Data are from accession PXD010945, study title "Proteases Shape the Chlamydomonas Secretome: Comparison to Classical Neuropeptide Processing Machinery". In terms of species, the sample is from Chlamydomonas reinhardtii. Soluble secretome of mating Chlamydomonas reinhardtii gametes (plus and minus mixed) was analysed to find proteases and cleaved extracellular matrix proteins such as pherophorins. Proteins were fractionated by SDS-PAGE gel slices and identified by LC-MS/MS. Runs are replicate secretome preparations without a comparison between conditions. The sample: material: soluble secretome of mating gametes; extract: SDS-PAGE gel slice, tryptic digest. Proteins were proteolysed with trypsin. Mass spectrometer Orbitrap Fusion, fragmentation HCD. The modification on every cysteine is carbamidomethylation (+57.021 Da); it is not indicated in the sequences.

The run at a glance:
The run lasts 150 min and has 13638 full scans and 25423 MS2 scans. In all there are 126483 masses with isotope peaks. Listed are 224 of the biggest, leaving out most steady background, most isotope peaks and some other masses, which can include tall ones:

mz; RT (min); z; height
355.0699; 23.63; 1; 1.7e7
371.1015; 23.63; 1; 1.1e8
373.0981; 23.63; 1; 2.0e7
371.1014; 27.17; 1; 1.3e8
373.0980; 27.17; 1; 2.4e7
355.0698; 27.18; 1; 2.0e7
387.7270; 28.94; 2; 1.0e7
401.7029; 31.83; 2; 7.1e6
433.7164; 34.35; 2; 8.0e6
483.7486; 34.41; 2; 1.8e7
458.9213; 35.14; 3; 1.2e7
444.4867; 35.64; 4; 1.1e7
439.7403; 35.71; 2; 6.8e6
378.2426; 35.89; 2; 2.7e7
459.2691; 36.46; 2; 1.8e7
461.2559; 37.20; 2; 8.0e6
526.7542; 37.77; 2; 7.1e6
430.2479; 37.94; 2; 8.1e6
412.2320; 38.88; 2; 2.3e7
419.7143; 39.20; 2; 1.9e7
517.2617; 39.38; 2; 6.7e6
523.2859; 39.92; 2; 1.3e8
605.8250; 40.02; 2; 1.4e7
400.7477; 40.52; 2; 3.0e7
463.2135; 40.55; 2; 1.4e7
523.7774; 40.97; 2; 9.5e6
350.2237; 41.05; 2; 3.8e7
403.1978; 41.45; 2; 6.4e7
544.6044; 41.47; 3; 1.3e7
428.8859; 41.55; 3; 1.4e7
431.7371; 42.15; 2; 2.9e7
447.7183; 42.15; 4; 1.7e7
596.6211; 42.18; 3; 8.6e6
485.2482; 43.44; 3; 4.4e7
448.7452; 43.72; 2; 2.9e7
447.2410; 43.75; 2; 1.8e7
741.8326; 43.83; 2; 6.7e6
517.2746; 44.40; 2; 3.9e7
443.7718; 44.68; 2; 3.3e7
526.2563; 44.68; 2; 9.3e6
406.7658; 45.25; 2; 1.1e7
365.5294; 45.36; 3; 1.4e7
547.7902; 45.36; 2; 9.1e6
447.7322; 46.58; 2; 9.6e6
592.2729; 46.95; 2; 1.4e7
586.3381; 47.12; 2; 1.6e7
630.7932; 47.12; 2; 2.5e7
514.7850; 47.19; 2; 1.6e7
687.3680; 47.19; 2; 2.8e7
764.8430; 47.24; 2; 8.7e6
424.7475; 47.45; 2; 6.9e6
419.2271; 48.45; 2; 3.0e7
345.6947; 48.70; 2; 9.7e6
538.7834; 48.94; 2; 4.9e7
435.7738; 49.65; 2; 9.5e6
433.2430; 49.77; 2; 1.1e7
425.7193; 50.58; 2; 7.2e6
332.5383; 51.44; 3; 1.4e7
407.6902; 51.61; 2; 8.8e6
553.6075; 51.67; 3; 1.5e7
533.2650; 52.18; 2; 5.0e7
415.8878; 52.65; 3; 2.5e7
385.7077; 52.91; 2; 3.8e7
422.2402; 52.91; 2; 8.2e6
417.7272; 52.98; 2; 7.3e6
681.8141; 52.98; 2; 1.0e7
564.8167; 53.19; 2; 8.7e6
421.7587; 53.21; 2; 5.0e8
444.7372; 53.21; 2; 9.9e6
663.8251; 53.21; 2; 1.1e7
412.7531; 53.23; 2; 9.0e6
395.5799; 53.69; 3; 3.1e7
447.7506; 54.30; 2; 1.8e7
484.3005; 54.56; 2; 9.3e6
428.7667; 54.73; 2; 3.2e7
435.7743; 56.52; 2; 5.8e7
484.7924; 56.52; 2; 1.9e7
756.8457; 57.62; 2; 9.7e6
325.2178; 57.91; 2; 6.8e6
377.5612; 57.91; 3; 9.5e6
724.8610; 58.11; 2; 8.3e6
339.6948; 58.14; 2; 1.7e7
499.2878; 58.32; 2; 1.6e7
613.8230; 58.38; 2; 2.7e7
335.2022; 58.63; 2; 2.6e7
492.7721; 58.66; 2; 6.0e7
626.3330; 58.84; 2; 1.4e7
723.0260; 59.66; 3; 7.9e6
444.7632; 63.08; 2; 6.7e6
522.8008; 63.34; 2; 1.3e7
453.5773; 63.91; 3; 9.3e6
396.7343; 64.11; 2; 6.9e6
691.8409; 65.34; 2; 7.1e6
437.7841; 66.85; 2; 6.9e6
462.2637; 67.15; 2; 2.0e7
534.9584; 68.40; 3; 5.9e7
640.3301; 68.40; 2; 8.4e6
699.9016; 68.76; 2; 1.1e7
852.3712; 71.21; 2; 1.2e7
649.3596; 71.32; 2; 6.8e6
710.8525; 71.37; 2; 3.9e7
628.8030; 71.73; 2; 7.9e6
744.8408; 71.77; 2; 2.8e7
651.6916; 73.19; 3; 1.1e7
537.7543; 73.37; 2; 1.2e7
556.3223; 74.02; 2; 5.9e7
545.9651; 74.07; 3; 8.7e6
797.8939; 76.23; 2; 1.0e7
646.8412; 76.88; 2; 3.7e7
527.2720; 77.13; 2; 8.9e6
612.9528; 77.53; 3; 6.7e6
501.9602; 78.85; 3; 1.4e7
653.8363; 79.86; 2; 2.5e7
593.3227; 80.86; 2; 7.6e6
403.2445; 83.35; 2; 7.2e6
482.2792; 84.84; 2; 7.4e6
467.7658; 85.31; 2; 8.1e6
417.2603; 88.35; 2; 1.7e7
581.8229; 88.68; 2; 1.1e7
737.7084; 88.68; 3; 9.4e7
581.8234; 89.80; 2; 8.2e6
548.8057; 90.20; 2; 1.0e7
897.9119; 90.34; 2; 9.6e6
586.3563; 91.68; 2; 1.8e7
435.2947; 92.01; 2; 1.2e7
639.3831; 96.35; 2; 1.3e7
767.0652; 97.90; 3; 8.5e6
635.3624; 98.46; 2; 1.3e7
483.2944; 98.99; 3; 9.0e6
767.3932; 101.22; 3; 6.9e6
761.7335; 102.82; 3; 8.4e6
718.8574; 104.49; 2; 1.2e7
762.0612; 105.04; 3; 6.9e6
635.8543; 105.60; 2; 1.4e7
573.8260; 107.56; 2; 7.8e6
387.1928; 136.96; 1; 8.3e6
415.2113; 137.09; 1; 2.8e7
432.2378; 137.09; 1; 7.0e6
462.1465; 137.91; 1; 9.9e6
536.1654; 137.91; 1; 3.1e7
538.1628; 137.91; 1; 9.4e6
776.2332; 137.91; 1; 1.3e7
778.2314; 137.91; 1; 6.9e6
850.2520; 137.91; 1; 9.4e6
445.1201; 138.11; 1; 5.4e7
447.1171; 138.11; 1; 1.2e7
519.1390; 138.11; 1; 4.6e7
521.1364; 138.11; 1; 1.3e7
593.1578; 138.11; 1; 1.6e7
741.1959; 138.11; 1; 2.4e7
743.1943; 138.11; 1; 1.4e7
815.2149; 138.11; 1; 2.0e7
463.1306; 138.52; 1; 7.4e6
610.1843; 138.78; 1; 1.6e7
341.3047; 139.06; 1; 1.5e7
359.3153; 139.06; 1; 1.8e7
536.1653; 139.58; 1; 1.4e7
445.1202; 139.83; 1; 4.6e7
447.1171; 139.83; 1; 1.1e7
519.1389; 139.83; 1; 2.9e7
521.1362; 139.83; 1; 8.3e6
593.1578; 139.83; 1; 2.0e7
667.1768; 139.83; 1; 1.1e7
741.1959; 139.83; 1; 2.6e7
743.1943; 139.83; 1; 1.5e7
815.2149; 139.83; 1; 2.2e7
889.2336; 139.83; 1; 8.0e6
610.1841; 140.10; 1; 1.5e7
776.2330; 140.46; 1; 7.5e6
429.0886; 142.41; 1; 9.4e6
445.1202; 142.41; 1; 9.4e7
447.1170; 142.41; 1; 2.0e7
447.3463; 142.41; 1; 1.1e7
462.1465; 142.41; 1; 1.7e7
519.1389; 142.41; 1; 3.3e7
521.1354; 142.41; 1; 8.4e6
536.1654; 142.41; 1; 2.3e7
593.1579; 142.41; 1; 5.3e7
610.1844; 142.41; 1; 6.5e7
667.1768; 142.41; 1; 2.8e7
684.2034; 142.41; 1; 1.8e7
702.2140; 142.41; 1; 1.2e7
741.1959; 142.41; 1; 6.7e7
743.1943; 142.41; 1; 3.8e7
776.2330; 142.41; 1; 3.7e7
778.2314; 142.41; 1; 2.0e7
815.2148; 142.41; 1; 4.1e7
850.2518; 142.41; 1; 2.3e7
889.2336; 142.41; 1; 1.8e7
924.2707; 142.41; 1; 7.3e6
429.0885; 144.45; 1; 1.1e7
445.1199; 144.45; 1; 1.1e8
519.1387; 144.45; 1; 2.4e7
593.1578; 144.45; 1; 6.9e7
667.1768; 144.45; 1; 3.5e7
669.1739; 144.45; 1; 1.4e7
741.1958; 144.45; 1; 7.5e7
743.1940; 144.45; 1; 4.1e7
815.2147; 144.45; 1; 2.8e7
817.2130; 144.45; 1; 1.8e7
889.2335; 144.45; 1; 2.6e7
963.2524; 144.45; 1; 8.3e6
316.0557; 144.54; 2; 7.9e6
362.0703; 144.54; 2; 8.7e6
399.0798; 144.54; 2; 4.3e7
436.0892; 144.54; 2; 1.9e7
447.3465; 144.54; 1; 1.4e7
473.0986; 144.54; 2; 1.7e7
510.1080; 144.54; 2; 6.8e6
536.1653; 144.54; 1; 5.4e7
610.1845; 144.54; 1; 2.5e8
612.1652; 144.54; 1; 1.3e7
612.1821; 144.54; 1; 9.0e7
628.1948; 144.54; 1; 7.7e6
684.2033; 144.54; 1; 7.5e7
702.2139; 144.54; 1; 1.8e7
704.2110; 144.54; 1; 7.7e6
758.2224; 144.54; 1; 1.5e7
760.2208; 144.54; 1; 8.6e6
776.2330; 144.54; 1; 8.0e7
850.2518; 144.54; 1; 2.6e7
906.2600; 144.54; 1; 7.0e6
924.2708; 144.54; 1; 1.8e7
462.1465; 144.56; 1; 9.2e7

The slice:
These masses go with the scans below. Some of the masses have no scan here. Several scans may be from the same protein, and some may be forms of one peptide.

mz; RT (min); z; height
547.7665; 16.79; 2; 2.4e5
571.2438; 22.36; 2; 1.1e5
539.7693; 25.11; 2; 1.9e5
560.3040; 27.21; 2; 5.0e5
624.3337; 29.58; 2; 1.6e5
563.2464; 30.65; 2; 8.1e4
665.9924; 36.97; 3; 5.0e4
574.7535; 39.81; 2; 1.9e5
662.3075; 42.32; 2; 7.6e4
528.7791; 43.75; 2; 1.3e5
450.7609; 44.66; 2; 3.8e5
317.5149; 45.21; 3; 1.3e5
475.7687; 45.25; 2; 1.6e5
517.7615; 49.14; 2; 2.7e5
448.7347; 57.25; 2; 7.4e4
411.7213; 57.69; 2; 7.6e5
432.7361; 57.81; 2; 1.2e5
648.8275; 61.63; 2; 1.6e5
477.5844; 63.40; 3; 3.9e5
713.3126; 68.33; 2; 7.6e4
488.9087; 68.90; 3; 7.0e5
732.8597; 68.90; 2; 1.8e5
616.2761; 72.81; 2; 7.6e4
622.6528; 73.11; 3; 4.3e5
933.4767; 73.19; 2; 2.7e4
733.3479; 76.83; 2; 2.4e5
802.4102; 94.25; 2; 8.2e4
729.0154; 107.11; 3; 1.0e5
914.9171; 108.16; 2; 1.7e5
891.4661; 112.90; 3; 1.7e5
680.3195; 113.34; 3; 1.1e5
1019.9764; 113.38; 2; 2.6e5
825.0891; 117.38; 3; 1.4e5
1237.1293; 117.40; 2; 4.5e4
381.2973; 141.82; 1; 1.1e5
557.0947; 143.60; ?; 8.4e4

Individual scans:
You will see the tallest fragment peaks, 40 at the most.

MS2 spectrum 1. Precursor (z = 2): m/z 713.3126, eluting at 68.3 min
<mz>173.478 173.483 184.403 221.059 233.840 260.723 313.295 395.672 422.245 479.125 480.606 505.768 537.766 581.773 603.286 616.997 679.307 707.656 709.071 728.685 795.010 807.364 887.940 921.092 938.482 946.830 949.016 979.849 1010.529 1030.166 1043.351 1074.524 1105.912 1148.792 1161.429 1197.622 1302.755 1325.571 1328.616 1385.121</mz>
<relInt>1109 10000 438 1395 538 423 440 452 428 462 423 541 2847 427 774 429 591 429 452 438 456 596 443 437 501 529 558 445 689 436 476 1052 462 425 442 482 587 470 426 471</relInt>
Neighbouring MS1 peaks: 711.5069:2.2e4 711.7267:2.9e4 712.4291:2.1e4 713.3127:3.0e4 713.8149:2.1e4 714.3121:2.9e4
Identified fragments: no assignments
Assignment: not identified

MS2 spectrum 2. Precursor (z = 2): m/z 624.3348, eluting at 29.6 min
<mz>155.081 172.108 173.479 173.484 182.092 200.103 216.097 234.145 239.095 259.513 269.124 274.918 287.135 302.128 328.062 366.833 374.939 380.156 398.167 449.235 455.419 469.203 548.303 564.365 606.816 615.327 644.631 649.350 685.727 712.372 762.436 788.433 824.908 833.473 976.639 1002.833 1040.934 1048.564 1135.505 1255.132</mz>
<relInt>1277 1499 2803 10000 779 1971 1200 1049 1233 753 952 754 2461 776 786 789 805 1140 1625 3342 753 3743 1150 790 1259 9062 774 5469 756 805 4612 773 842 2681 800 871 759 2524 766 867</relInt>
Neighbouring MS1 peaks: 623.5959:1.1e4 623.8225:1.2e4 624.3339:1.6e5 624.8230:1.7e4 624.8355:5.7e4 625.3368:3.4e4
Identified fragments: [(234.145, "y2+ +SK"), (449.235, "y4+ +SQ"), (548.303, "y5+ +V"), (649.350, "y6+ +T"), (762.436, "y7+ +L"), (833.473, "y8+ +A"), (1048.564, "y10+ +SQ"), (200.103, "b2+ +QA"), (287.135, "b3+ +S"), (182.092, "b2-H2O+"), (269.124, "b3-H2O+"), (398.167, "b4-NH3+"), (469.203, "b5-NH3+"), (172.108, "a2+"), (615.327, "parent-H2O++"), (216.097, "internal-SQ")]
Assignment: QASQALTVSQSK (confidence 0.99)
Source protein: Low-CO2 inducible protein LCIC (LciC, Q75NZ1)

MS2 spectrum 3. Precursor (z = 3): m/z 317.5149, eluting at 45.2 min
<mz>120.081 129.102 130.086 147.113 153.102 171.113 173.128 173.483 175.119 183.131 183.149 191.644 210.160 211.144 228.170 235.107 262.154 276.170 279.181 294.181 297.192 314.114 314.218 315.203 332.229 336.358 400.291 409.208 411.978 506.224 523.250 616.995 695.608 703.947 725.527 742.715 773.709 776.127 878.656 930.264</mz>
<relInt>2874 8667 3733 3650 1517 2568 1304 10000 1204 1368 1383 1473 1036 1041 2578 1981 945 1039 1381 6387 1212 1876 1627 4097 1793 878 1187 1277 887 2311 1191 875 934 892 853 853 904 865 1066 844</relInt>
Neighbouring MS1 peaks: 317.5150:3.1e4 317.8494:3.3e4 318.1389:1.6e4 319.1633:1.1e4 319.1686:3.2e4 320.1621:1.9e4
Identified fragments: [(147.113, "y1+ +K"), (294.181, "y2+ +F"), (409.208, "y3+ +D"), (523.250, "y4+ +N"), (228.170, "b2+ +KV"), (315.203, "b3+ +S"), (129.102, "y1-H2O+"), (130.086, "y1-NH3+"), (276.170, "y2-H2O+"), (506.224, "y4-NH3+"), (210.160, "b2-H2O+"), (211.144, "b2-NH3+"), (297.192, "b3-H2O+"), (120.081, "F immonium")]
Assignment: KVSINDFK (confidence 0.99)
Source protein: Thioredoxin domain-containing protein (CHLRE_17g715500v5, A8JDA2)

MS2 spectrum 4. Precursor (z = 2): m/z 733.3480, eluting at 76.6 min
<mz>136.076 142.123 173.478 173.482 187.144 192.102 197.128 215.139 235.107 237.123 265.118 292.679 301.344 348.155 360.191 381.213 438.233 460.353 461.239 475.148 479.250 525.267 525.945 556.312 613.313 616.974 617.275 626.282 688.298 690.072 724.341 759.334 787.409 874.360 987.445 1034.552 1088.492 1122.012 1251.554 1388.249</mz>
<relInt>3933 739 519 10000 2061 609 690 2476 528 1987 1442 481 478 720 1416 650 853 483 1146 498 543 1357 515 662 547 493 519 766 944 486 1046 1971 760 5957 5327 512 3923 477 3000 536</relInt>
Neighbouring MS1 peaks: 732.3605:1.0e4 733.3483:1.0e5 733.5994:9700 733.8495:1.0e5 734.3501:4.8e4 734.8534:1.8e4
Identified fragments: no assignments
Assignment: not identified

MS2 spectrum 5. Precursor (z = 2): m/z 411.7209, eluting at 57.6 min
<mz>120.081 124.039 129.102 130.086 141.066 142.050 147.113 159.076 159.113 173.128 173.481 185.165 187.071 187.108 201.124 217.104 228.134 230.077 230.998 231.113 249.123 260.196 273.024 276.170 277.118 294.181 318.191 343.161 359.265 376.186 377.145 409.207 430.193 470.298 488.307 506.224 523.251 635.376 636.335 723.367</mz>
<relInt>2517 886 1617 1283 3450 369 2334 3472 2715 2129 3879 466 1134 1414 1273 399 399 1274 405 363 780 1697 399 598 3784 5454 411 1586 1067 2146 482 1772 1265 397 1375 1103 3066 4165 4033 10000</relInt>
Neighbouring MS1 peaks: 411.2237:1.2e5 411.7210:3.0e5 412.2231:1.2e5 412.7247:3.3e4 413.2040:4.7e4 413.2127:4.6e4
Against scan 3, the neutral mass is about 128.10 Da lighter. The peaks in common include that scan's y1+, y2+, y3+ and y4+. Moved by the same mass: scan 3's b3+ to 187.108 (b2+ here).
Identified fragments: [(147.113, "y1+ +K"), (294.181, "y2+ +F"), (409.207, "y3+ +D"), (523.251, "y4+ +N"), (636.335, "y5+ +I"), (723.367, "y6+ +S"), (187.108, "b2+ +VS"), (129.102, "y1-H2O+"), (130.086, "y1-NH3+"), (276.170, "y2-H2O+"), (506.224, "y4-NH3+"), (159.113, "a2+"), (173.128, "internal-SI-CO"), (201.124, "internal-SI"), (228.134, "internal-IN"), (230.077, "internal-ND"), (343.161, "internal-IND"), (377.145, "internal-NDF"), (430.193, "internal-SIND"), (120.081, "F immonium")]
Assignment: VSINDFK (confidence 0.99)
Source protein: Thioredoxin domain-containing protein (CHLRE_17g715500v5, A8JDA2)

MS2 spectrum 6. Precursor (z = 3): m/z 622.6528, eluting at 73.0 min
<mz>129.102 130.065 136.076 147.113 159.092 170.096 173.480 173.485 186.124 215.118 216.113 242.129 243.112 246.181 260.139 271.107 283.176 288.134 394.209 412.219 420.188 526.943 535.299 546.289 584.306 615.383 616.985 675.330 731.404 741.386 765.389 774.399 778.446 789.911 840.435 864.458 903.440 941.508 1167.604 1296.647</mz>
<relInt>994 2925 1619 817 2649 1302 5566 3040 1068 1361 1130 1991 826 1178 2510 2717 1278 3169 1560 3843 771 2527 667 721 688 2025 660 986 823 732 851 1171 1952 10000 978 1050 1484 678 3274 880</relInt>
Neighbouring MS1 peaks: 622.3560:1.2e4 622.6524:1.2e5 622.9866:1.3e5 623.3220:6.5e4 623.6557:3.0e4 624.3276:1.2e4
Identified fragments: [(147.113, "y1+ +K"), (246.181, "y2+ +V"), (615.383, "y6+"), (778.446, "y7+ +Y"), (941.508, "y8+ +Y"), (1167.604, "y10+ +PE"), (584.306, "y10++"), (1296.647, "y11+ +E"), (741.386, "y13++ +GK"), (789.911, "y14++ +P"), (526.943, "y14+++"), (840.435, "y15++ +T"), (288.134, "b2+ +WT"), (129.102, "y1-H2O+"), (260.139, "a2+"), (186.124, "internal-GK"), (283.176, "internal-PGK"), (412.219, "internal-PGKE"), (420.188, "internal-YGAQ"), (136.076, "Y immonium"), (159.092, "W immonium")]
Assignment: WTPGKEPEYYGAQIVK (confidence 0.99)
Source protein: Thioredoxin domain-containing protein (CHLRE_17g715500v5, A8JDA2)
Apparently also in the isolation window: AVGHAVTEVVEVEQAAEK [z=3] - b6+ 535.299, y5+ 546.289, y6+ 675.330, b8+ 765.389, y7+ 774.399, b9+ 864.458, y8+ 903.440

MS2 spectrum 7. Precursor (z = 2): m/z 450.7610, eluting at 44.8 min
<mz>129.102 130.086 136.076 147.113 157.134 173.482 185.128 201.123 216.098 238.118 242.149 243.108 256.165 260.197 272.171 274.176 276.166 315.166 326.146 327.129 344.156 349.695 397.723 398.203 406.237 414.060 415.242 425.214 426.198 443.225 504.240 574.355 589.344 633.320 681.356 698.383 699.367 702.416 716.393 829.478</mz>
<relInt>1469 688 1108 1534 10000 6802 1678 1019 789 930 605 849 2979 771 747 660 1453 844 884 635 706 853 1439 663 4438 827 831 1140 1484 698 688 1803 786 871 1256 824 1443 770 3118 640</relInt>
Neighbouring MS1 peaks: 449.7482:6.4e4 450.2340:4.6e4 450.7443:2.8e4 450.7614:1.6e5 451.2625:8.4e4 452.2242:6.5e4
Identified fragments: no assignments
Assignment: not identified

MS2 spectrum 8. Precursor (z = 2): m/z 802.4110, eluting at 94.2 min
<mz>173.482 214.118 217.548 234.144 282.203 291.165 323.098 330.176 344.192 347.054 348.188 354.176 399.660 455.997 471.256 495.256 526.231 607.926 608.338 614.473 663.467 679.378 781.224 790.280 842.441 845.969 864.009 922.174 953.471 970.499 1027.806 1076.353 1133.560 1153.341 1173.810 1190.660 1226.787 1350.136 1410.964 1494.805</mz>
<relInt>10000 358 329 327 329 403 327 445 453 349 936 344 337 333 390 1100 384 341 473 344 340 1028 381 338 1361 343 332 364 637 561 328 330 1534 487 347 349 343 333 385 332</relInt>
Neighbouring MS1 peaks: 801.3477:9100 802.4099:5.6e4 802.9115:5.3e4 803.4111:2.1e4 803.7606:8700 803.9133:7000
Identified fragments: [(234.144, "y2+ +SK"), (348.188, "y3+ +N"), (495.256, "y4+ +F"), (608.338, "y5+ +L"), (679.378, "y6+ +A"), (842.441, "y7+ +Y"), (970.499, "y8+ +Q"), (1133.560, "y9+ +Y"), (214.118, "b3+ +VGG"), (471.256, "b6+ +SGL"), (330.176, "y3-H2O+"), (953.471, "y8-NH3+"), (526.231, "internal-YQYA")]
Assignment: VGGSGLYQYALFNSK (confidence 0.99)
Source protein: Pherophorin domain-containing protein (CHLRE_07g330750v5, A0A2K3DJV6)

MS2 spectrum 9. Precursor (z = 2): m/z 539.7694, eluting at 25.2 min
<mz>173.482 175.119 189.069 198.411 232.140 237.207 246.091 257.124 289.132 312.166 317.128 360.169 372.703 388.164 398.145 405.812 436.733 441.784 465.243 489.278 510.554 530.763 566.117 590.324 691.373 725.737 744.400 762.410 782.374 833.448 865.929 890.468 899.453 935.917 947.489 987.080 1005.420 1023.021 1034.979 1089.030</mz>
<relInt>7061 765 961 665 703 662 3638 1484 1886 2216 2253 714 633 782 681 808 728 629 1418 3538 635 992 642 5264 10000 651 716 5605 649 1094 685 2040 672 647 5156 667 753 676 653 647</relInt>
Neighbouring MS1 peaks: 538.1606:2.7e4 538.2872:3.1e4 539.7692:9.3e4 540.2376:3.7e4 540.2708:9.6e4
Identified fragments: [(175.119, "y1+ +R"), (232.140, "y2+ +G"), (489.278, "y5+ +GTV"), (590.324, "y6+ +T"), (691.373, "y7+ +T"), (762.410, "y8+ +A"), (833.448, "y9+ +A"), (890.468, "y10+ +G"), (947.489, "y11+ +G"), (189.069, "b2+ +MG"), (246.091, "b3+ +G"), (317.128, "b4+ +A"), (388.164, "b5+ +A"), (744.400, "y8-H2O+"), (372.703, "y8-H2O++"), (436.733, "y10-H2O++"), (465.243, "y11-H2O++"), (289.132, "a4+"), (360.169, "a5+"), (530.763, "parent-H2O++"), (257.124, "internal-GGAA")]
Assignment: MGGAATTGTVGR (confidence 0.99)
Source protein: Low-CO2 inducible protein LCIC (LciC, Q75NZ1)

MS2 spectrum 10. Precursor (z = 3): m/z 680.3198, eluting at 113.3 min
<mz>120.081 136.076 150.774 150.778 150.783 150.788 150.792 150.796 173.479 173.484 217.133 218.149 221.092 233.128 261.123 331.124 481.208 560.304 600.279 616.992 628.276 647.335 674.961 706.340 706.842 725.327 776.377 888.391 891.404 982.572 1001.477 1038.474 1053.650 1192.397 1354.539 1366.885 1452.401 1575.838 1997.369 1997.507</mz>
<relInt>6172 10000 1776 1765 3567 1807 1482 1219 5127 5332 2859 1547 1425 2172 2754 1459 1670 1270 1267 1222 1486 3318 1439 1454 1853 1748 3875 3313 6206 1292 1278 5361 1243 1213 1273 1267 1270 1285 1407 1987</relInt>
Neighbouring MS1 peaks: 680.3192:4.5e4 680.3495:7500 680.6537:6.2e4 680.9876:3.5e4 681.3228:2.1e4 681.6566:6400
Identified fragments: [(218.149, "y2+ +AK"), (560.304, "y5+ +QDV"), (647.335, "y6+ +S"), (776.377, "y7+ +E"), (891.404, "y8+ +D"), (1038.474, "y9+ +F"), (706.340, "y12++ +PYL"), (221.092, "b2+ +YG"), (481.208, "b4+ +YP"), (628.276, "b5+ +F"), (725.327, "b6+ +P"), (888.391, "b7+ +Y"), (1001.477, "b8+ +L"), (600.279, "a5+"), (233.128, "internal-YP-CO"), (261.123, "internal-YP"), (331.124, "internal-SQD"), (120.081, "F immonium"), (136.076, "Y immonium"), (706.842, "y12++ isotope")]
Assignment: YGYPFPYLFDESQDVAK (confidence 0.99)
Source protein: Thioredoxin domain-containing protein (CHLRE_17g715500v5, A8JDA2)

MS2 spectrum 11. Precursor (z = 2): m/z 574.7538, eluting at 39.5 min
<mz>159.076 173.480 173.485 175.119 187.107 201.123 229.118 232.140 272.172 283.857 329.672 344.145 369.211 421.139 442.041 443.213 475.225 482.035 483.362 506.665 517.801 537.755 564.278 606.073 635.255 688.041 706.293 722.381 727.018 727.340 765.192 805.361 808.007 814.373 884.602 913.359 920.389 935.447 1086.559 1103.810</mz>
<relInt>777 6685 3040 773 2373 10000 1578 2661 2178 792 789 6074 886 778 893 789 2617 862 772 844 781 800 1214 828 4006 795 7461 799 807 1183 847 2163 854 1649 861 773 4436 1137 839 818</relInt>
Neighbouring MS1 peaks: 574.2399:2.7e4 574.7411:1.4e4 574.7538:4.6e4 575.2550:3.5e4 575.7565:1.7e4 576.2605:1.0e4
Identified fragments: [(175.119, "y1+ +R"), (232.140, "y2+ +G"), (475.225, "y5+ +GAD"), (635.255, "y6+ +C"), (706.293, "y7+ +A"), (805.361, "y8+ +V"), (920.389, "y9+ +D"), (229.118, "b2+ +DI"), (344.145, "b3+ +D"), (443.213, "b4+ +V"), (201.123, "a2+")]
Assignment: DIDVACGADGR (confidence 0.99)
Source protein: MOSC domain-containing protein (ARC, F8UWQ7)

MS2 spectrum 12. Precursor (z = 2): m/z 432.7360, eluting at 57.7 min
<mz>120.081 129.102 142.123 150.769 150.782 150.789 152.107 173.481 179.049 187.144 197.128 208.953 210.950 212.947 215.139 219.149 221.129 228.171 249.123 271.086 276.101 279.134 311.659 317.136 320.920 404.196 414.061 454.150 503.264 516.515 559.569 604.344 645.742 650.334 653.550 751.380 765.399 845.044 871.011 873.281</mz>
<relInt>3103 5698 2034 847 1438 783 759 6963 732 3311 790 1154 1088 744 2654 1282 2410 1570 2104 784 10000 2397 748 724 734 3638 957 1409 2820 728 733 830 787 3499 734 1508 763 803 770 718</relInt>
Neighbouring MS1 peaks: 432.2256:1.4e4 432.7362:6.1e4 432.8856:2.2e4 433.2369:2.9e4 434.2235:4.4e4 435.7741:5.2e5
Identified fragments: [(179.049, "y1+ +C"), (276.101, "y2+ +P"), (404.196, "y3+ +K"), (503.264, "y4+ +V"), (650.334, "y5+ +F"), (751.380, "y6+ +T"), (215.139, "b2+ +LT"), (197.128, "b2-H2O+"), (187.144, "a2+"), (221.129, "internal-TF-CO"), (228.171, "internal-VK"), (249.123, "internal-TF"), (120.081, "F immonium")]
Assignment: LTFVKPC (confidence 0.99)
Source protein: MOSC domain-containing protein (ARC, F8UWQ7)

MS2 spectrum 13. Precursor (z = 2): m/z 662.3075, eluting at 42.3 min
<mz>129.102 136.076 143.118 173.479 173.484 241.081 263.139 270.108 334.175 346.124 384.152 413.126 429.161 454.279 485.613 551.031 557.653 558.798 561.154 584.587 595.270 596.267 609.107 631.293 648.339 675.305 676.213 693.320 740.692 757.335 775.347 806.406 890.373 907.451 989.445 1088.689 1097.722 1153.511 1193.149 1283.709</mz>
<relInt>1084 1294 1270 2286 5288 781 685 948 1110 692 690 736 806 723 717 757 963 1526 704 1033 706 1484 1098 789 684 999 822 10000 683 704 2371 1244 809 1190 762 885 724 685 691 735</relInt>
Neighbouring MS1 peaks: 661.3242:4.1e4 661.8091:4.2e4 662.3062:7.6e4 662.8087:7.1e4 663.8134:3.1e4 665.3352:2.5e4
Identified fragments: [(596.267, "y5+"), (693.320, "y6+ +P"), (806.406, "y7+ +L"), (907.451, "y8+ +T"), (631.293, "b6+"), (129.102, "y1-H2O+"), (270.108, "b3-H2O+"), (346.124, "internal-SEE"), (384.152, "internal-PN(+0.98)GN"), (136.076, "Y immonium")]
Assignment: ASEETLPN(+0.98)GNYK (confidence 0.80); alternatively ASEETLPNGN(+0.98)YK (confidence 0.05); alternatively something unlisted (confidence 0.15)
Same sequence; the site is what is uncertain.
Source protein: Pherophorin domain-containing protein (CHLRE_07g330750v5, A0A2K3DJV6)

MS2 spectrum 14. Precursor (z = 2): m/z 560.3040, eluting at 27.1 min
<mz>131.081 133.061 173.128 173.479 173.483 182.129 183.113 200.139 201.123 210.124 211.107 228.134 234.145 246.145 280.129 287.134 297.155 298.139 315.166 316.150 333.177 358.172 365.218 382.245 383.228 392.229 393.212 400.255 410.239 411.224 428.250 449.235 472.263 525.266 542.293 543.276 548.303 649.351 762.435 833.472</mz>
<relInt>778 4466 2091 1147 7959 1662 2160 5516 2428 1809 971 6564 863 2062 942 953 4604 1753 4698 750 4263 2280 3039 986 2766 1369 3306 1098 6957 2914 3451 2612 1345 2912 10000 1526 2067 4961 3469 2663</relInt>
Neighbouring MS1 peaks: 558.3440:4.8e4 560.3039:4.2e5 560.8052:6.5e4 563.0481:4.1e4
Against scan 2, this peptide measures about 128.06 Da lighter. Recurring here: that scan's y2+, y4+, y5+, y6+, y7+ and y8+.
Identified fragments: [(234.145, "y2+ +SK"), (449.235, "y4+ +SQ"), (548.303, "y5+ +V"), (649.351, "y6+ +T"), (762.435, "y7+ +L"), (833.472, "y8+ +A"), (287.134, "b3+ +ASQ"), (358.172, "b4+ +A"), (472.263, "y9-H2O++"), (131.081, "a2+")]
Assignment: ASQALTVSQSK (confidence 0.99)
Source protein: Low-CO2 inducible protein LCIC (LciC, Q75NZ1)

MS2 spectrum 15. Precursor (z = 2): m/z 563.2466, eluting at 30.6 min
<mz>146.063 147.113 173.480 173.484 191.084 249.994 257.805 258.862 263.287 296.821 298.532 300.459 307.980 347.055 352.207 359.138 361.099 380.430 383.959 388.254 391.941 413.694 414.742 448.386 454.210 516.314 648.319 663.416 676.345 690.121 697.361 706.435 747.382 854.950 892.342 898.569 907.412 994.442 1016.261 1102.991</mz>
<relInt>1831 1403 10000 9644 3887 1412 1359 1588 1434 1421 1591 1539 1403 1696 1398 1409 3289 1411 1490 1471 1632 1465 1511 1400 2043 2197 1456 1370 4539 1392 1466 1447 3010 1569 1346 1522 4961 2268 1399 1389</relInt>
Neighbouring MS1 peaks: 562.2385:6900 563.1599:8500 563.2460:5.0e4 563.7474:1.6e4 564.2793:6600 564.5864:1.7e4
Identified fragments: [(147.113, "y1+ +K"), (388.254, "y3+ +LQ"), (516.314, "y5+ +GA"), (676.345, "y6+ +C"), (747.382, "y7+ +A"), (907.412, "y8+ +C"), (454.210, "y8++"), (994.442, "y9+ +S"), (361.099, "b3-H2O+"), (191.084, "a2+")]
Assignment: MSCACGALQK (confidence 0.99)
Source protein: Low-CO2 inducible protein LCIC (LciC, Q75NZ1)

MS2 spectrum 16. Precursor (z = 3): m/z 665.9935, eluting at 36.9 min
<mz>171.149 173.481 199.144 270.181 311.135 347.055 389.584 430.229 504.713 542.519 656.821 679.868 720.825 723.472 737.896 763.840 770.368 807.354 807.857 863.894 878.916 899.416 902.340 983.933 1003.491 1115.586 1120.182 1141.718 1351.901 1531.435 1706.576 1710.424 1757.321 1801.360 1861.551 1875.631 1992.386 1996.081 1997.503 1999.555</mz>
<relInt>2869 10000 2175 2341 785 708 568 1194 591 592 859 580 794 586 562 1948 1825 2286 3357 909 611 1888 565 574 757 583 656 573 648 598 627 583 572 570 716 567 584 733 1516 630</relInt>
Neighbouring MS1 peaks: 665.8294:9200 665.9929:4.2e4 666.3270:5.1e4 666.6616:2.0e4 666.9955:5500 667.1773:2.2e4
Identified fragments: [(430.229, "y4+"), (770.368, "y7+ +PQD"), (763.840, "y14++"), (807.354, "y15++ +S"), (863.894, "y16++ +I"), (899.416, "y17++ +A"), (199.144, "b2+ +VV"), (270.181, "b3+ +A"), (171.149, "a2+"), (807.857, "y15++ isotope")]
Assignment: VVAISSN(+0.98)STQTHPQDGPEK (confidence 0.60); alternatively VVAISSNSTQ(+0.98)THPQDGPEK (confidence 0.20); alternatively something unlisted (confidence 0.20)
Same sequence; the site is what is uncertain.
Source protein: Thioredoxin domain-containing protein (CHLRE_17g715500v5, A8JDA2)

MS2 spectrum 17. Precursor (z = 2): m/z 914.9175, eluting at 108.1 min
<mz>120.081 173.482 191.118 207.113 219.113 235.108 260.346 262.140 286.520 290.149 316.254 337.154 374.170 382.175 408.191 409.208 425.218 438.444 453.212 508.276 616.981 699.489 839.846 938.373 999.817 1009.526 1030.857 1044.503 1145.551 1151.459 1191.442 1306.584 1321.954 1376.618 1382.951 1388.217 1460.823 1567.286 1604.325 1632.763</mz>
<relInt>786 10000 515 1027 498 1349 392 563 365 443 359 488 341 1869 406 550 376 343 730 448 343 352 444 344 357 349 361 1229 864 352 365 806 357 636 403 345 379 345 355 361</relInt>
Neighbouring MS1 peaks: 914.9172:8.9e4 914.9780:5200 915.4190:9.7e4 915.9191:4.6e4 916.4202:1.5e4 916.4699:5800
Identified fragments: [(262.140, "y2+ +DK"), (409.208, "y3+ +F"), (508.276, "y4+ +V"), (1044.503, "y8+"), (1145.551, "y9+ +T"), (1376.618, "y11+ +AC"), (235.108, "b2+ +AY"), (382.175, "b3+ +F"), (453.212, "b4+ +A"), (207.113, "a2+"), (425.218, "a4+"), (290.149, "internal-FAA"), (374.170, "internal-PEF"), (120.081, "F immonium")]
Assignment: AYFAACTPEFYVFDK (confidence 0.99)
Source protein: Thioredoxin domain-containing protein (CHLRE_17g715500v5, A8JDA2)

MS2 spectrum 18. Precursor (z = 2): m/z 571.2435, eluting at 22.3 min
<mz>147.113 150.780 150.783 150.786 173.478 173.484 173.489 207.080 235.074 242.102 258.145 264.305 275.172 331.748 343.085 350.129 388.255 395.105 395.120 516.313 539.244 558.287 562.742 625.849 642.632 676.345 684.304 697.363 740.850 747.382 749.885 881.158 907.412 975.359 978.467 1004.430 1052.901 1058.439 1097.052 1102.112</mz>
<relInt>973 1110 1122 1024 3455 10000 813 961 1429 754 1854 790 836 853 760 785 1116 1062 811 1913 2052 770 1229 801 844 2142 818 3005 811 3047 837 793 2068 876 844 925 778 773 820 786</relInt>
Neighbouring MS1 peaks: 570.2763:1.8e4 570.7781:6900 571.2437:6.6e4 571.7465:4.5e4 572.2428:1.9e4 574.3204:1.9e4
Compared with scan 15, this peptide measures about 15.99 Da heavier. Recurring here: scan 15's y1+, y3+, y5+, y6+, y7+ and y8+.
Identified fragments: [(147.113, "y1+ +K"), (275.172, "y2+ +Q"), (388.255, "y3+ +L"), (516.313, "y5+ +GA"), (676.345, "y6+ +C"), (747.382, "y7+ +A"), (907.412, "y8+ +C"), (235.074, "b2+ +M(+15.99)S"), (395.105, "b3+ +C"), (258.145, "y2-NH3+"), (207.080, "a2+"), (539.244, "parent-CH4SO++")]
Assignment: M(+15.99)SCACGALQK (confidence 0.99)
Source protein: Low-CO2 inducible protein LCIC (LciC, Q75NZ1)

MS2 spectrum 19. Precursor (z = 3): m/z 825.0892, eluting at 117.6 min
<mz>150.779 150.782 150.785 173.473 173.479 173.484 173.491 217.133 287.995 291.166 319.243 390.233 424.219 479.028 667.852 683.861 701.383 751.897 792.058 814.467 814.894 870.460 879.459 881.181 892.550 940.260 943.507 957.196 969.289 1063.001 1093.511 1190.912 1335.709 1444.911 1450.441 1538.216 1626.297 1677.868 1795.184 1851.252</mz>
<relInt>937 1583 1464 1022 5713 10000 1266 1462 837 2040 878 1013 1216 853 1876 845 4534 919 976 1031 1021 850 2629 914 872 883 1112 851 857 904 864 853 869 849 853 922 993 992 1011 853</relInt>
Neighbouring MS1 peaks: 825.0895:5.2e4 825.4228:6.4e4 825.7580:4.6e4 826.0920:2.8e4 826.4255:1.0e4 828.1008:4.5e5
Identified fragments: [(291.166, "y3+ +SGK"), (390.233, "y4+ +V"), (701.383, "y7+ +PDV"), (814.467, "y8+ +L"), (943.507, "y9+ +E"), (667.852, "y12++ +PFF"), (751.897, "y14++ +PA"), (879.459, "y17++ +PGT"), (870.460, "y17-H2O++"), (424.219, "internal-PGTPA")]
Assignment: TESVDLAPGTPAPFFELPDVVSGK (confidence 0.90)
Source protein: Thioredoxin domain-containing protein (CHLRE_17g715500v5, A8JDA2)

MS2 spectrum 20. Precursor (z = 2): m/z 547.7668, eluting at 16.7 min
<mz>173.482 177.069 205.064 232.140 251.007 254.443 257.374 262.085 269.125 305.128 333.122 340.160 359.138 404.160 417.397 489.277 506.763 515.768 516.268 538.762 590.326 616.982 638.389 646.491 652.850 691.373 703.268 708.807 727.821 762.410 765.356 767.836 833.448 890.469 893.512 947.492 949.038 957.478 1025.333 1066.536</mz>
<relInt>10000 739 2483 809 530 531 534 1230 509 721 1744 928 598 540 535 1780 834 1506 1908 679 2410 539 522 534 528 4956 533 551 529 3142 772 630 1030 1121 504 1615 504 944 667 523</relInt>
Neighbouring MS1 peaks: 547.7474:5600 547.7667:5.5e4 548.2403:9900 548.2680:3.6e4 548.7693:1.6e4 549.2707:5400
Against scan 9, this peptide measures about 15.99 Da heavier. Shared peaks include scan 9's y2+, y5+, y6+, y7+, y8+, y9+, y10+ and y11+. Shifted by that mass: scan 9's b2+ to 205.064, b3+ to 262.085, b4+ to 333.122, b5+ to 404.160.
Identified fragments: [(232.140, "y2+ +GR"), (489.277, "y5+ +GTV"), (590.326, "y6+ +T"), (691.373, "y7+ +T"), (762.410, "y8+ +A"), (833.448, "y9+ +A"), (890.469, "y10+ +G"), (947.492, "y11+ +G"), (205.064, "b2+ +M(+15.99)G"), (262.085, "b3+ +G"), (333.122, "b4+ +A"), (404.160, "b5+ +A"), (269.125, "b4-CH4SO+"), (340.160, "b5-CH4SO+"), (177.069, "a2+"), (305.128, "a4+"), (515.768, "parent-CH4SO++"), (538.762, "parent-H2O++"), (516.268, "parent-CH4SO++ isotope")]
Assignment: M(+15.99)GGAATTGTVGR (confidence 0.99)
Source protein: Low-CO2 inducible protein LCIC (LciC, Q75NZ1)

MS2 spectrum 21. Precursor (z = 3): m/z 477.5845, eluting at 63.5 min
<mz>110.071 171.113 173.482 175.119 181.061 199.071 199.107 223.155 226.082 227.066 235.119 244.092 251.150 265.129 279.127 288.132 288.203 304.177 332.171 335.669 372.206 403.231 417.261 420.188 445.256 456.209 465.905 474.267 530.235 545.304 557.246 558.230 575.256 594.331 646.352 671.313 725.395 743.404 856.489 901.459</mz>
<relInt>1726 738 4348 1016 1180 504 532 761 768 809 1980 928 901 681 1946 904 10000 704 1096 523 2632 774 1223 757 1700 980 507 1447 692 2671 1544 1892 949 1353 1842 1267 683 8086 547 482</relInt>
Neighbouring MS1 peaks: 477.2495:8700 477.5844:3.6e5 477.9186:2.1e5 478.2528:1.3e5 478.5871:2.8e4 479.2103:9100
Identified fragments: [(175.119, "y1+ +R"), (288.203, "y2+ +I"), (403.231, "y3+ +D"), (474.267, "y4+ +A"), (545.304, "y5+ +A"), (646.352, "y6+ +T"), (743.404, "y7+ +P"), (372.206, "y7++"), (856.489, "y8+ +I"), (594.331, "y11++ +PPH"), (244.092, "b2+ +QD"), (575.256, "b5+ +PPH"), (288.132, "b5++"), (725.395, "y7-H2O+"), (226.082, "b2-H2O+"), (227.066, "b2-NH3+"), (420.188, "b4-H2O+"), (557.246, "b5-H2O+"), (558.230, "b5-NH3+"), (279.127, "b5-H2O++"), (671.313, "b6-NH3+"), (335.669, "b6-H2O++"), (171.113, "internal-PT-CO"), (199.107, "internal-PT"), (223.155, "internal-HI-CO"), (235.119, "internal-PH"), (251.150, "internal-HI"), (332.171, "internal-PPH"), (445.256, "internal-PPHI"), (456.209, "internal-PTAAD"), (110.071, "H immonium")]
Assignment: QDPPHIPTAADIR (confidence 0.99)
Source protein: Thioredoxin domain-containing protein (CHLRE_17g715500v5, A8JDA2)

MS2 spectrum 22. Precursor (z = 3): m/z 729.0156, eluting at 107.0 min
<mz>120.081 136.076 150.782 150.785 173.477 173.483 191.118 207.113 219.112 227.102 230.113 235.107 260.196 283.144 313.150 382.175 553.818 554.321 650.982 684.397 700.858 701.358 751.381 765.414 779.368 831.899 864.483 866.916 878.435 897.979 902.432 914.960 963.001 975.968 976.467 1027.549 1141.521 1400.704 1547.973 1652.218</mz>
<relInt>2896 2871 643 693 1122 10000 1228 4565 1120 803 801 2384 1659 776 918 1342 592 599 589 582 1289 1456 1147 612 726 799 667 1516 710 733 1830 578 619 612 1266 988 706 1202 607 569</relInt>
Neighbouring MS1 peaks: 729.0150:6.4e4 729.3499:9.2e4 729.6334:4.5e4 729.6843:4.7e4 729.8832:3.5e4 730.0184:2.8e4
Relative to scan 17, this peptide measures about 356.20 Da heavier. The peaks in common include scan 17's b2+ and b3+. Shifted by that mass: that scan's y3+ to 765.414 (y6+ here), y4+ to 864.483 (y7+ here), y8+ to 1400.704 (y11+ here).
Identified fragments: [(260.196, "y2+ +LK"), (765.414, "y6+"), (864.483, "y7+ +V"), (1027.549, "y8+ +Y"), (1400.704, "y11+ +PEF"), (700.858, "y11++"), (751.381, "y12++ +T"), (866.916, "y14++ +AC"), (902.432, "y15++ +A"), (975.968, "y16++ +F"), (650.982, "y16+++"), (235.107, "b2+ +AY"), (382.175, "b3+ +F"), (207.113, "a2+"), (191.118, "internal-FA-CO"), (219.112, "internal-FA"), (227.102, "internal-PE"), (120.081, "F immonium"), (136.076, "Y immonium"), (701.358, "y11++ isotope"), (976.467, "y16++ isotope")]
Assignment: AYFAACTPEFYVFDKDLK (confidence 0.99)
Source protein: Thioredoxin domain-containing protein (CHLRE_17g715500v5, A8JDA2)

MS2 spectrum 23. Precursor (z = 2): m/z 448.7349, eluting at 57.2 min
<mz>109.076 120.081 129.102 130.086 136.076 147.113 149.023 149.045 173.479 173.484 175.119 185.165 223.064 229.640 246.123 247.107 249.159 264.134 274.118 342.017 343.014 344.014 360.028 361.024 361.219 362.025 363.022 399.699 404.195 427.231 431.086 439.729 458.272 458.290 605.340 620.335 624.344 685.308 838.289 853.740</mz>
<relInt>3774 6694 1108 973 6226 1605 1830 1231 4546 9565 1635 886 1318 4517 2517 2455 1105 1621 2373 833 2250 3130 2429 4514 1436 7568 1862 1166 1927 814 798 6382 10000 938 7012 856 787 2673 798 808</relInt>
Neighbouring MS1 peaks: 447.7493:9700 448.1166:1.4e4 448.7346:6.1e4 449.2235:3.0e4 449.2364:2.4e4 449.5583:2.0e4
Identified fragments: [(175.119, "y1+ +R"), (361.219, "y3+ +SV"), (458.272, "y4+ +P"), (229.640, "y4++"), (605.340, "y5+ +F"), (274.118, "b2-H2O+"), (264.134, "a2+"), (439.729, "parent-H2O++"), (120.081, "F immonium"), (136.076, "Y immonium")]
Assignment: QYFPSVR (confidence 0.90)
Source protein: RRM domain-containing protein (CHLRE_16g652900v5, A0A2K3CSY9)

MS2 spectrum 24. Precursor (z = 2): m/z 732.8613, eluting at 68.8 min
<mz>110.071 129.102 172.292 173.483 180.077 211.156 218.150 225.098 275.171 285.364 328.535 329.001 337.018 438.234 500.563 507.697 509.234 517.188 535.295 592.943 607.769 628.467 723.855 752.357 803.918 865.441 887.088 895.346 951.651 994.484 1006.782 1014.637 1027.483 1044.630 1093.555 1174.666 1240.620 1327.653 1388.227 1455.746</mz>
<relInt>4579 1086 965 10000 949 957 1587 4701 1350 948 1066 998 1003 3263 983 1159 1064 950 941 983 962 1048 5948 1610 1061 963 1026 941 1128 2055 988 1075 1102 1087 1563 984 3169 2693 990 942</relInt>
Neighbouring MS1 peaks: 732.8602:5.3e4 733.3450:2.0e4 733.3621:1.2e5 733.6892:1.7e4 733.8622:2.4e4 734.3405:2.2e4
Identified fragments: [(218.150, "y2+ +AK"), (275.171, "y3+ +G"), (438.234, "y4+ +Y"), (752.357, "y7+ +ANE"), (865.441, "y8+ +I"), (994.484, "y9+ +E"), (1093.555, "y10+ +V"), (1240.620, "y11+ +F"), (1327.653, "y12+ +S"), (225.098, "b2+ +HS"), (1027.483, "b9+"), (129.102, "y1-H2O+"), (723.855, "parent-H2O++"), (110.071, "H immonium")]
Assignment: HSFVEIANEYGAK (confidence 0.99)
Source protein: Thioredoxin domain-containing protein (CHLRE_17g715500v5, A8JDA2)

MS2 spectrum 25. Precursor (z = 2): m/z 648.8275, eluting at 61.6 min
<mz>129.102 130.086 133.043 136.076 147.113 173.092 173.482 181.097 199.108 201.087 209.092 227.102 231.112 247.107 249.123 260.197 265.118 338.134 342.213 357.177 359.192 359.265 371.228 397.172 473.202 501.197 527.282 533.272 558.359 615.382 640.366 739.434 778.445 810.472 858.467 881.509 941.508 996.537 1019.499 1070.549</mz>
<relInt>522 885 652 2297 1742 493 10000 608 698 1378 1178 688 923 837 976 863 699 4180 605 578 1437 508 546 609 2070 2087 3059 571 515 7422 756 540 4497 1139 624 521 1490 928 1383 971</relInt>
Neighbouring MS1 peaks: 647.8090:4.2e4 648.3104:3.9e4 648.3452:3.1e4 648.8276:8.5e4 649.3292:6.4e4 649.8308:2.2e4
Against scan 6, the neutral mass is about 569.30 Da lighter. Shared peaks include that scan's y1+, y6+, y7+ and y8+.
Identified fragments: [(147.113, "y1+ +K"), (359.265, "y3+ +IV"), (558.359, "y5+ +AQ"), (615.382, "y6+ +G"), (778.445, "y7+ +Y"), (941.508, "y8+ +Y"), (1070.549, "y9+ +E"), (227.102, "b2+ +EP"), (129.102, "y1-H2O+"), (130.086, "y1-NH3+"), (209.092, "b2-H2O+"), (338.134, "b3-H2O+"), (501.197, "b4-H2O+"), (199.108, "a2+"), (136.076, "Y immonium")]
Assignment: EPEYYGAQIVK (confidence 0.99)
Source protein: Thioredoxin domain-containing protein (CHLRE_17g715500v5, A8JDA2)
Apparently also in the isolation window: EAVDAAVIPAPDK [z=2] - b2+ 201.087, y3+ 359.192, y5+ 527.282, y6+ 640.366, y7+ 739.434, y8+ 810.472, y9+ 881.509, y10+ 996.537

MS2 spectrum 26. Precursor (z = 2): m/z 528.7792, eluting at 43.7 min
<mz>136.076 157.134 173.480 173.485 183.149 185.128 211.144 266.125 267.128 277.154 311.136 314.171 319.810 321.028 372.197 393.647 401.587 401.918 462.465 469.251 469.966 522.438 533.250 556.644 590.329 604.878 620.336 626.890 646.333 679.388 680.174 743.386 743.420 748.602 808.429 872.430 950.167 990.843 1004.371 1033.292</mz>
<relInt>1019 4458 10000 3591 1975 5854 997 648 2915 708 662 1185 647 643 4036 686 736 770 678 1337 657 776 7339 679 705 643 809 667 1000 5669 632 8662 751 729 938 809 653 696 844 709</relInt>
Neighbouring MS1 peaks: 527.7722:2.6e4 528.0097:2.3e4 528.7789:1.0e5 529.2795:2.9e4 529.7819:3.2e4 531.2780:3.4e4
Identified fragments: [(533.250, "y4+"), (267.128, "y4++"), (646.333, "y5+ +L"), (743.386, "y6+ +P"), (372.197, "y6++"), (872.430, "y7+ +E"), (185.128, "b2+ +LA"), (314.171, "b3+ +E"), (469.251, "y4-CH4SO+"), (679.388, "y6-CH4SO+"), (808.429, "y7-CH4SO+"), (157.134, "a2+"), (183.149, "internal-PL-CO"), (211.144, "internal-PL")]
Assignment: LAEPLPM(+15.99)NR (confidence 0.99)
Source protein: MOSC domain-containing protein (ARC, F8UWQ7)

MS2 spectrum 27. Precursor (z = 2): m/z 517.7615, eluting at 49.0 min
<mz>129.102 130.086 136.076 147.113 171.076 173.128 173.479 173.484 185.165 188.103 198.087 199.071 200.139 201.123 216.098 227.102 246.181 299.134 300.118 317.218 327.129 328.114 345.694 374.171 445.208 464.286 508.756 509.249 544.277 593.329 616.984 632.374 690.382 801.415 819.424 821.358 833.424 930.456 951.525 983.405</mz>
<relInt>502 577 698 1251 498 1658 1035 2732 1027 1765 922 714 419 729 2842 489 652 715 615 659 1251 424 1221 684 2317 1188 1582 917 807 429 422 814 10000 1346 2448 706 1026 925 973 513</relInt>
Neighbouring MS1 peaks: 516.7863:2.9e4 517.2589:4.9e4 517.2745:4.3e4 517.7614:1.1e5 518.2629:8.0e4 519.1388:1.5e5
Identified fragments: [(147.113, "y1+ +K"), (246.181, "y2+ +V"), (317.218, "y3+ +A"), (464.286, "y4+ +F"), (593.329, "y5+ +E"), (690.382, "y6+ +P"), (345.694, "y6++"), (819.424, "y7+ +E"), (216.098, "b2+ +NT"), (129.102, "y1-H2O+"), (130.086, "y1-NH3+"), (801.415, "y7-H2O+"), (198.087, "b2-H2O+"), (199.071, "b2-NH3+"), (327.129, "b3-H2O+"), (328.114, "b3-NH3+"), (188.103, "a2+"), (508.756, "parent-H2O++"), (509.249, "parent-NH3++"), (227.102, "internal-EP"), (374.171, "internal-PEF"), (445.208, "internal-PEFA"), (544.277, "internal-PEFAV")]
Assignment: NTEPEFAVK (confidence 0.99)
Source protein: MOSC domain-containing protein (ARC, F8UWQ7)

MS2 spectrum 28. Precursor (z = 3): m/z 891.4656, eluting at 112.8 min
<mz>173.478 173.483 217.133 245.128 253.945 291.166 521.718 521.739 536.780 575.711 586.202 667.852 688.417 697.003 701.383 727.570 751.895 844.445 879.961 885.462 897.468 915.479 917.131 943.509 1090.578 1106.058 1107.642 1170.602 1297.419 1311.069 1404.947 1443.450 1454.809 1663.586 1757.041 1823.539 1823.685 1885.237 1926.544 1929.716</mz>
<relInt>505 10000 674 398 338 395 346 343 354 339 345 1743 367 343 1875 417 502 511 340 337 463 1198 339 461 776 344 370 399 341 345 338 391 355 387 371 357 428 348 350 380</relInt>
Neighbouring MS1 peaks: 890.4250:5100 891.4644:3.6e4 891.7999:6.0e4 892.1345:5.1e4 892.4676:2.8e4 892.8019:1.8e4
Compared with scan 19, the neutral mass is about 199.13 Da heavier. Recurring here: that scan's y3+, y7+, y9+, y12++ and y14++.
Identified fragments: [(291.166, "y3+ +SGK"), (701.383, "y7+"), (943.509, "y9+ +EL"), (1090.578, "y10+ +F"), (667.852, "y12++ +PF"), (751.895, "y14++ +PA"), (844.445, "b8+"), (915.479, "b9+ +A"), (1170.602, "b12+ +PGT"), (897.468, "b9-H2O+"), (885.462, "parent-H2O+++")]
Assignment: AKTESVDLAPGTPAPFFELPDVVSGK (confidence 0.90)
Source protein: Thioredoxin domain-containing protein (CHLRE_17g715500v5, A8JDA2)

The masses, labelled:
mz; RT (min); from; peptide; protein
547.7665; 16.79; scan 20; M(+15.99)GGAATTGTVGR; LciC
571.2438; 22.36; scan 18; M(+15.99)SCACGALQK; LciC
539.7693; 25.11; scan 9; MGGAATTGTVGR; LciC
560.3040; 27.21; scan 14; ASQALTVSQSK; LciC
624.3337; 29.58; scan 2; QASQALTVSQSK; LciC
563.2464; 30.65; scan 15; MSCACGALQK; LciC
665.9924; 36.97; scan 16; VVAISSN(+0.98)STQTHPQDGPEK (site uncertain); Thioredoxin domain-containing protein (A8JDA2)
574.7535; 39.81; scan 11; DIDVACGADGR; ARC
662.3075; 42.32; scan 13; ASEETLPN(+0.98)GNYK (site uncertain); Pherophorin domain-containing protein (A0A2K3DJV6)
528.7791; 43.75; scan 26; LAEPLPM(+15.99)NR; ARC
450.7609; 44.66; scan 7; unknown; -
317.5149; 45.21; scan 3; KVSINDFK; Thioredoxin domain-containing protein (A8JDA2)
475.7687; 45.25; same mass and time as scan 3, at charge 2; KVSINDFK; Thioredoxin domain-containing protein (A8JDA2)
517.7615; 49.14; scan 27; NTEPEFAVK; ARC
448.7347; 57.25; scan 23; QYFPSVR; RRM domain-containing protein (A0A2K3CSY9)
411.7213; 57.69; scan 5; VSINDFK; Thioredoxin domain-containing protein (A8JDA2)
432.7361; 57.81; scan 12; LTFVKPC; ARC
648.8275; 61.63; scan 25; EPEYYGAQIVK; Thioredoxin domain-containing protein (A8JDA2)
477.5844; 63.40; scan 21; QDPPHIPTAADIR; Thioredoxin domain-containing protein (A8JDA2)
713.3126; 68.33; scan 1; unknown; -
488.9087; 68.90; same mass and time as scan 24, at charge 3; HSFVEIANEYGAK; Thioredoxin domain-containing protein (A8JDA2)
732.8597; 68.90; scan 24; HSFVEIANEYGAK; Thioredoxin domain-containing protein (A8JDA2)
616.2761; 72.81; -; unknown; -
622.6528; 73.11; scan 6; WTPGKEPEYYGAQIVK; Thioredoxin domain-containing protein (A8JDA2)
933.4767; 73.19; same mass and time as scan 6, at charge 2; WTPGKEPEYYGAQIVK; Thioredoxin domain-containing protein (A8JDA2)
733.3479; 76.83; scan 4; unknown; -
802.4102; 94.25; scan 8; VGGSGLYQYALFNSK; Pherophorin domain-containing protein (A0A2K3DJV6)
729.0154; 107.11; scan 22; AYFAACTPEFYVFDKDLK; Thioredoxin domain-containing protein (A8JDA2)
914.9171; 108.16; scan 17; AYFAACTPEFYVFDK; Thioredoxin domain-containing protein (A8JDA2)
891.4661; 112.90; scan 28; AKTESVDLAPGTPAPFFELPDVVSGK; Thioredoxin domain-containing protein (A8JDA2)
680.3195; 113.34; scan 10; YGYPFPYLFDESQDVAK; Thioredoxin domain-containing protein (A8JDA2)
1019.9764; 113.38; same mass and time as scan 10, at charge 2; YGYPFPYLFDESQDVAK; Thioredoxin domain-containing protein (A8JDA2)
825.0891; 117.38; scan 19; TESVDLAPGTPAPFFELPDVVSGK; Thioredoxin domain-containing protein (A8JDA2)
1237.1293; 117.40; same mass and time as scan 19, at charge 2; TESVDLAPGTPAPFFELPDVVSGK; Thioredoxin domain-containing protein (A8JDA2)
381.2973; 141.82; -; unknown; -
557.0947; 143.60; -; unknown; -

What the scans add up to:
- Scans 2, 9, 14, 15, 18 and 20: 4 peptides of Low-CO2 inducible protein LCIC (LciC, Q75NZ1). These scans cover residues 39-50, 199-208 and 380-391 of its 443 residues.
- Scans 3, 5, 6, 10, 16, 17, 19, 21, 22, 24, 25 and 28: 12 peptides of Thioredoxin domain-containing protein (CHLRE_17g715500v5, A8JDA2). These scans cover residues 34-67, 89-101, 105-123, 131-165, 179-191 and 216-231 of its 232 residues.
- Scans 8 and 13: 2 peptides of Pherophorin domain-containing protein (CHLRE_07g330750v5, A0A2K3DJV6). These scans cover residues 70-81 and 182-196 of its 950 residues.
- Scans 11, 12, 26 and 27: 4 peptides of MOSC domain-containing protein (ARC, F8UWQ7). These scans cover residues 167-175, 201-209, 229-239 and 243-249 of its 329 residues.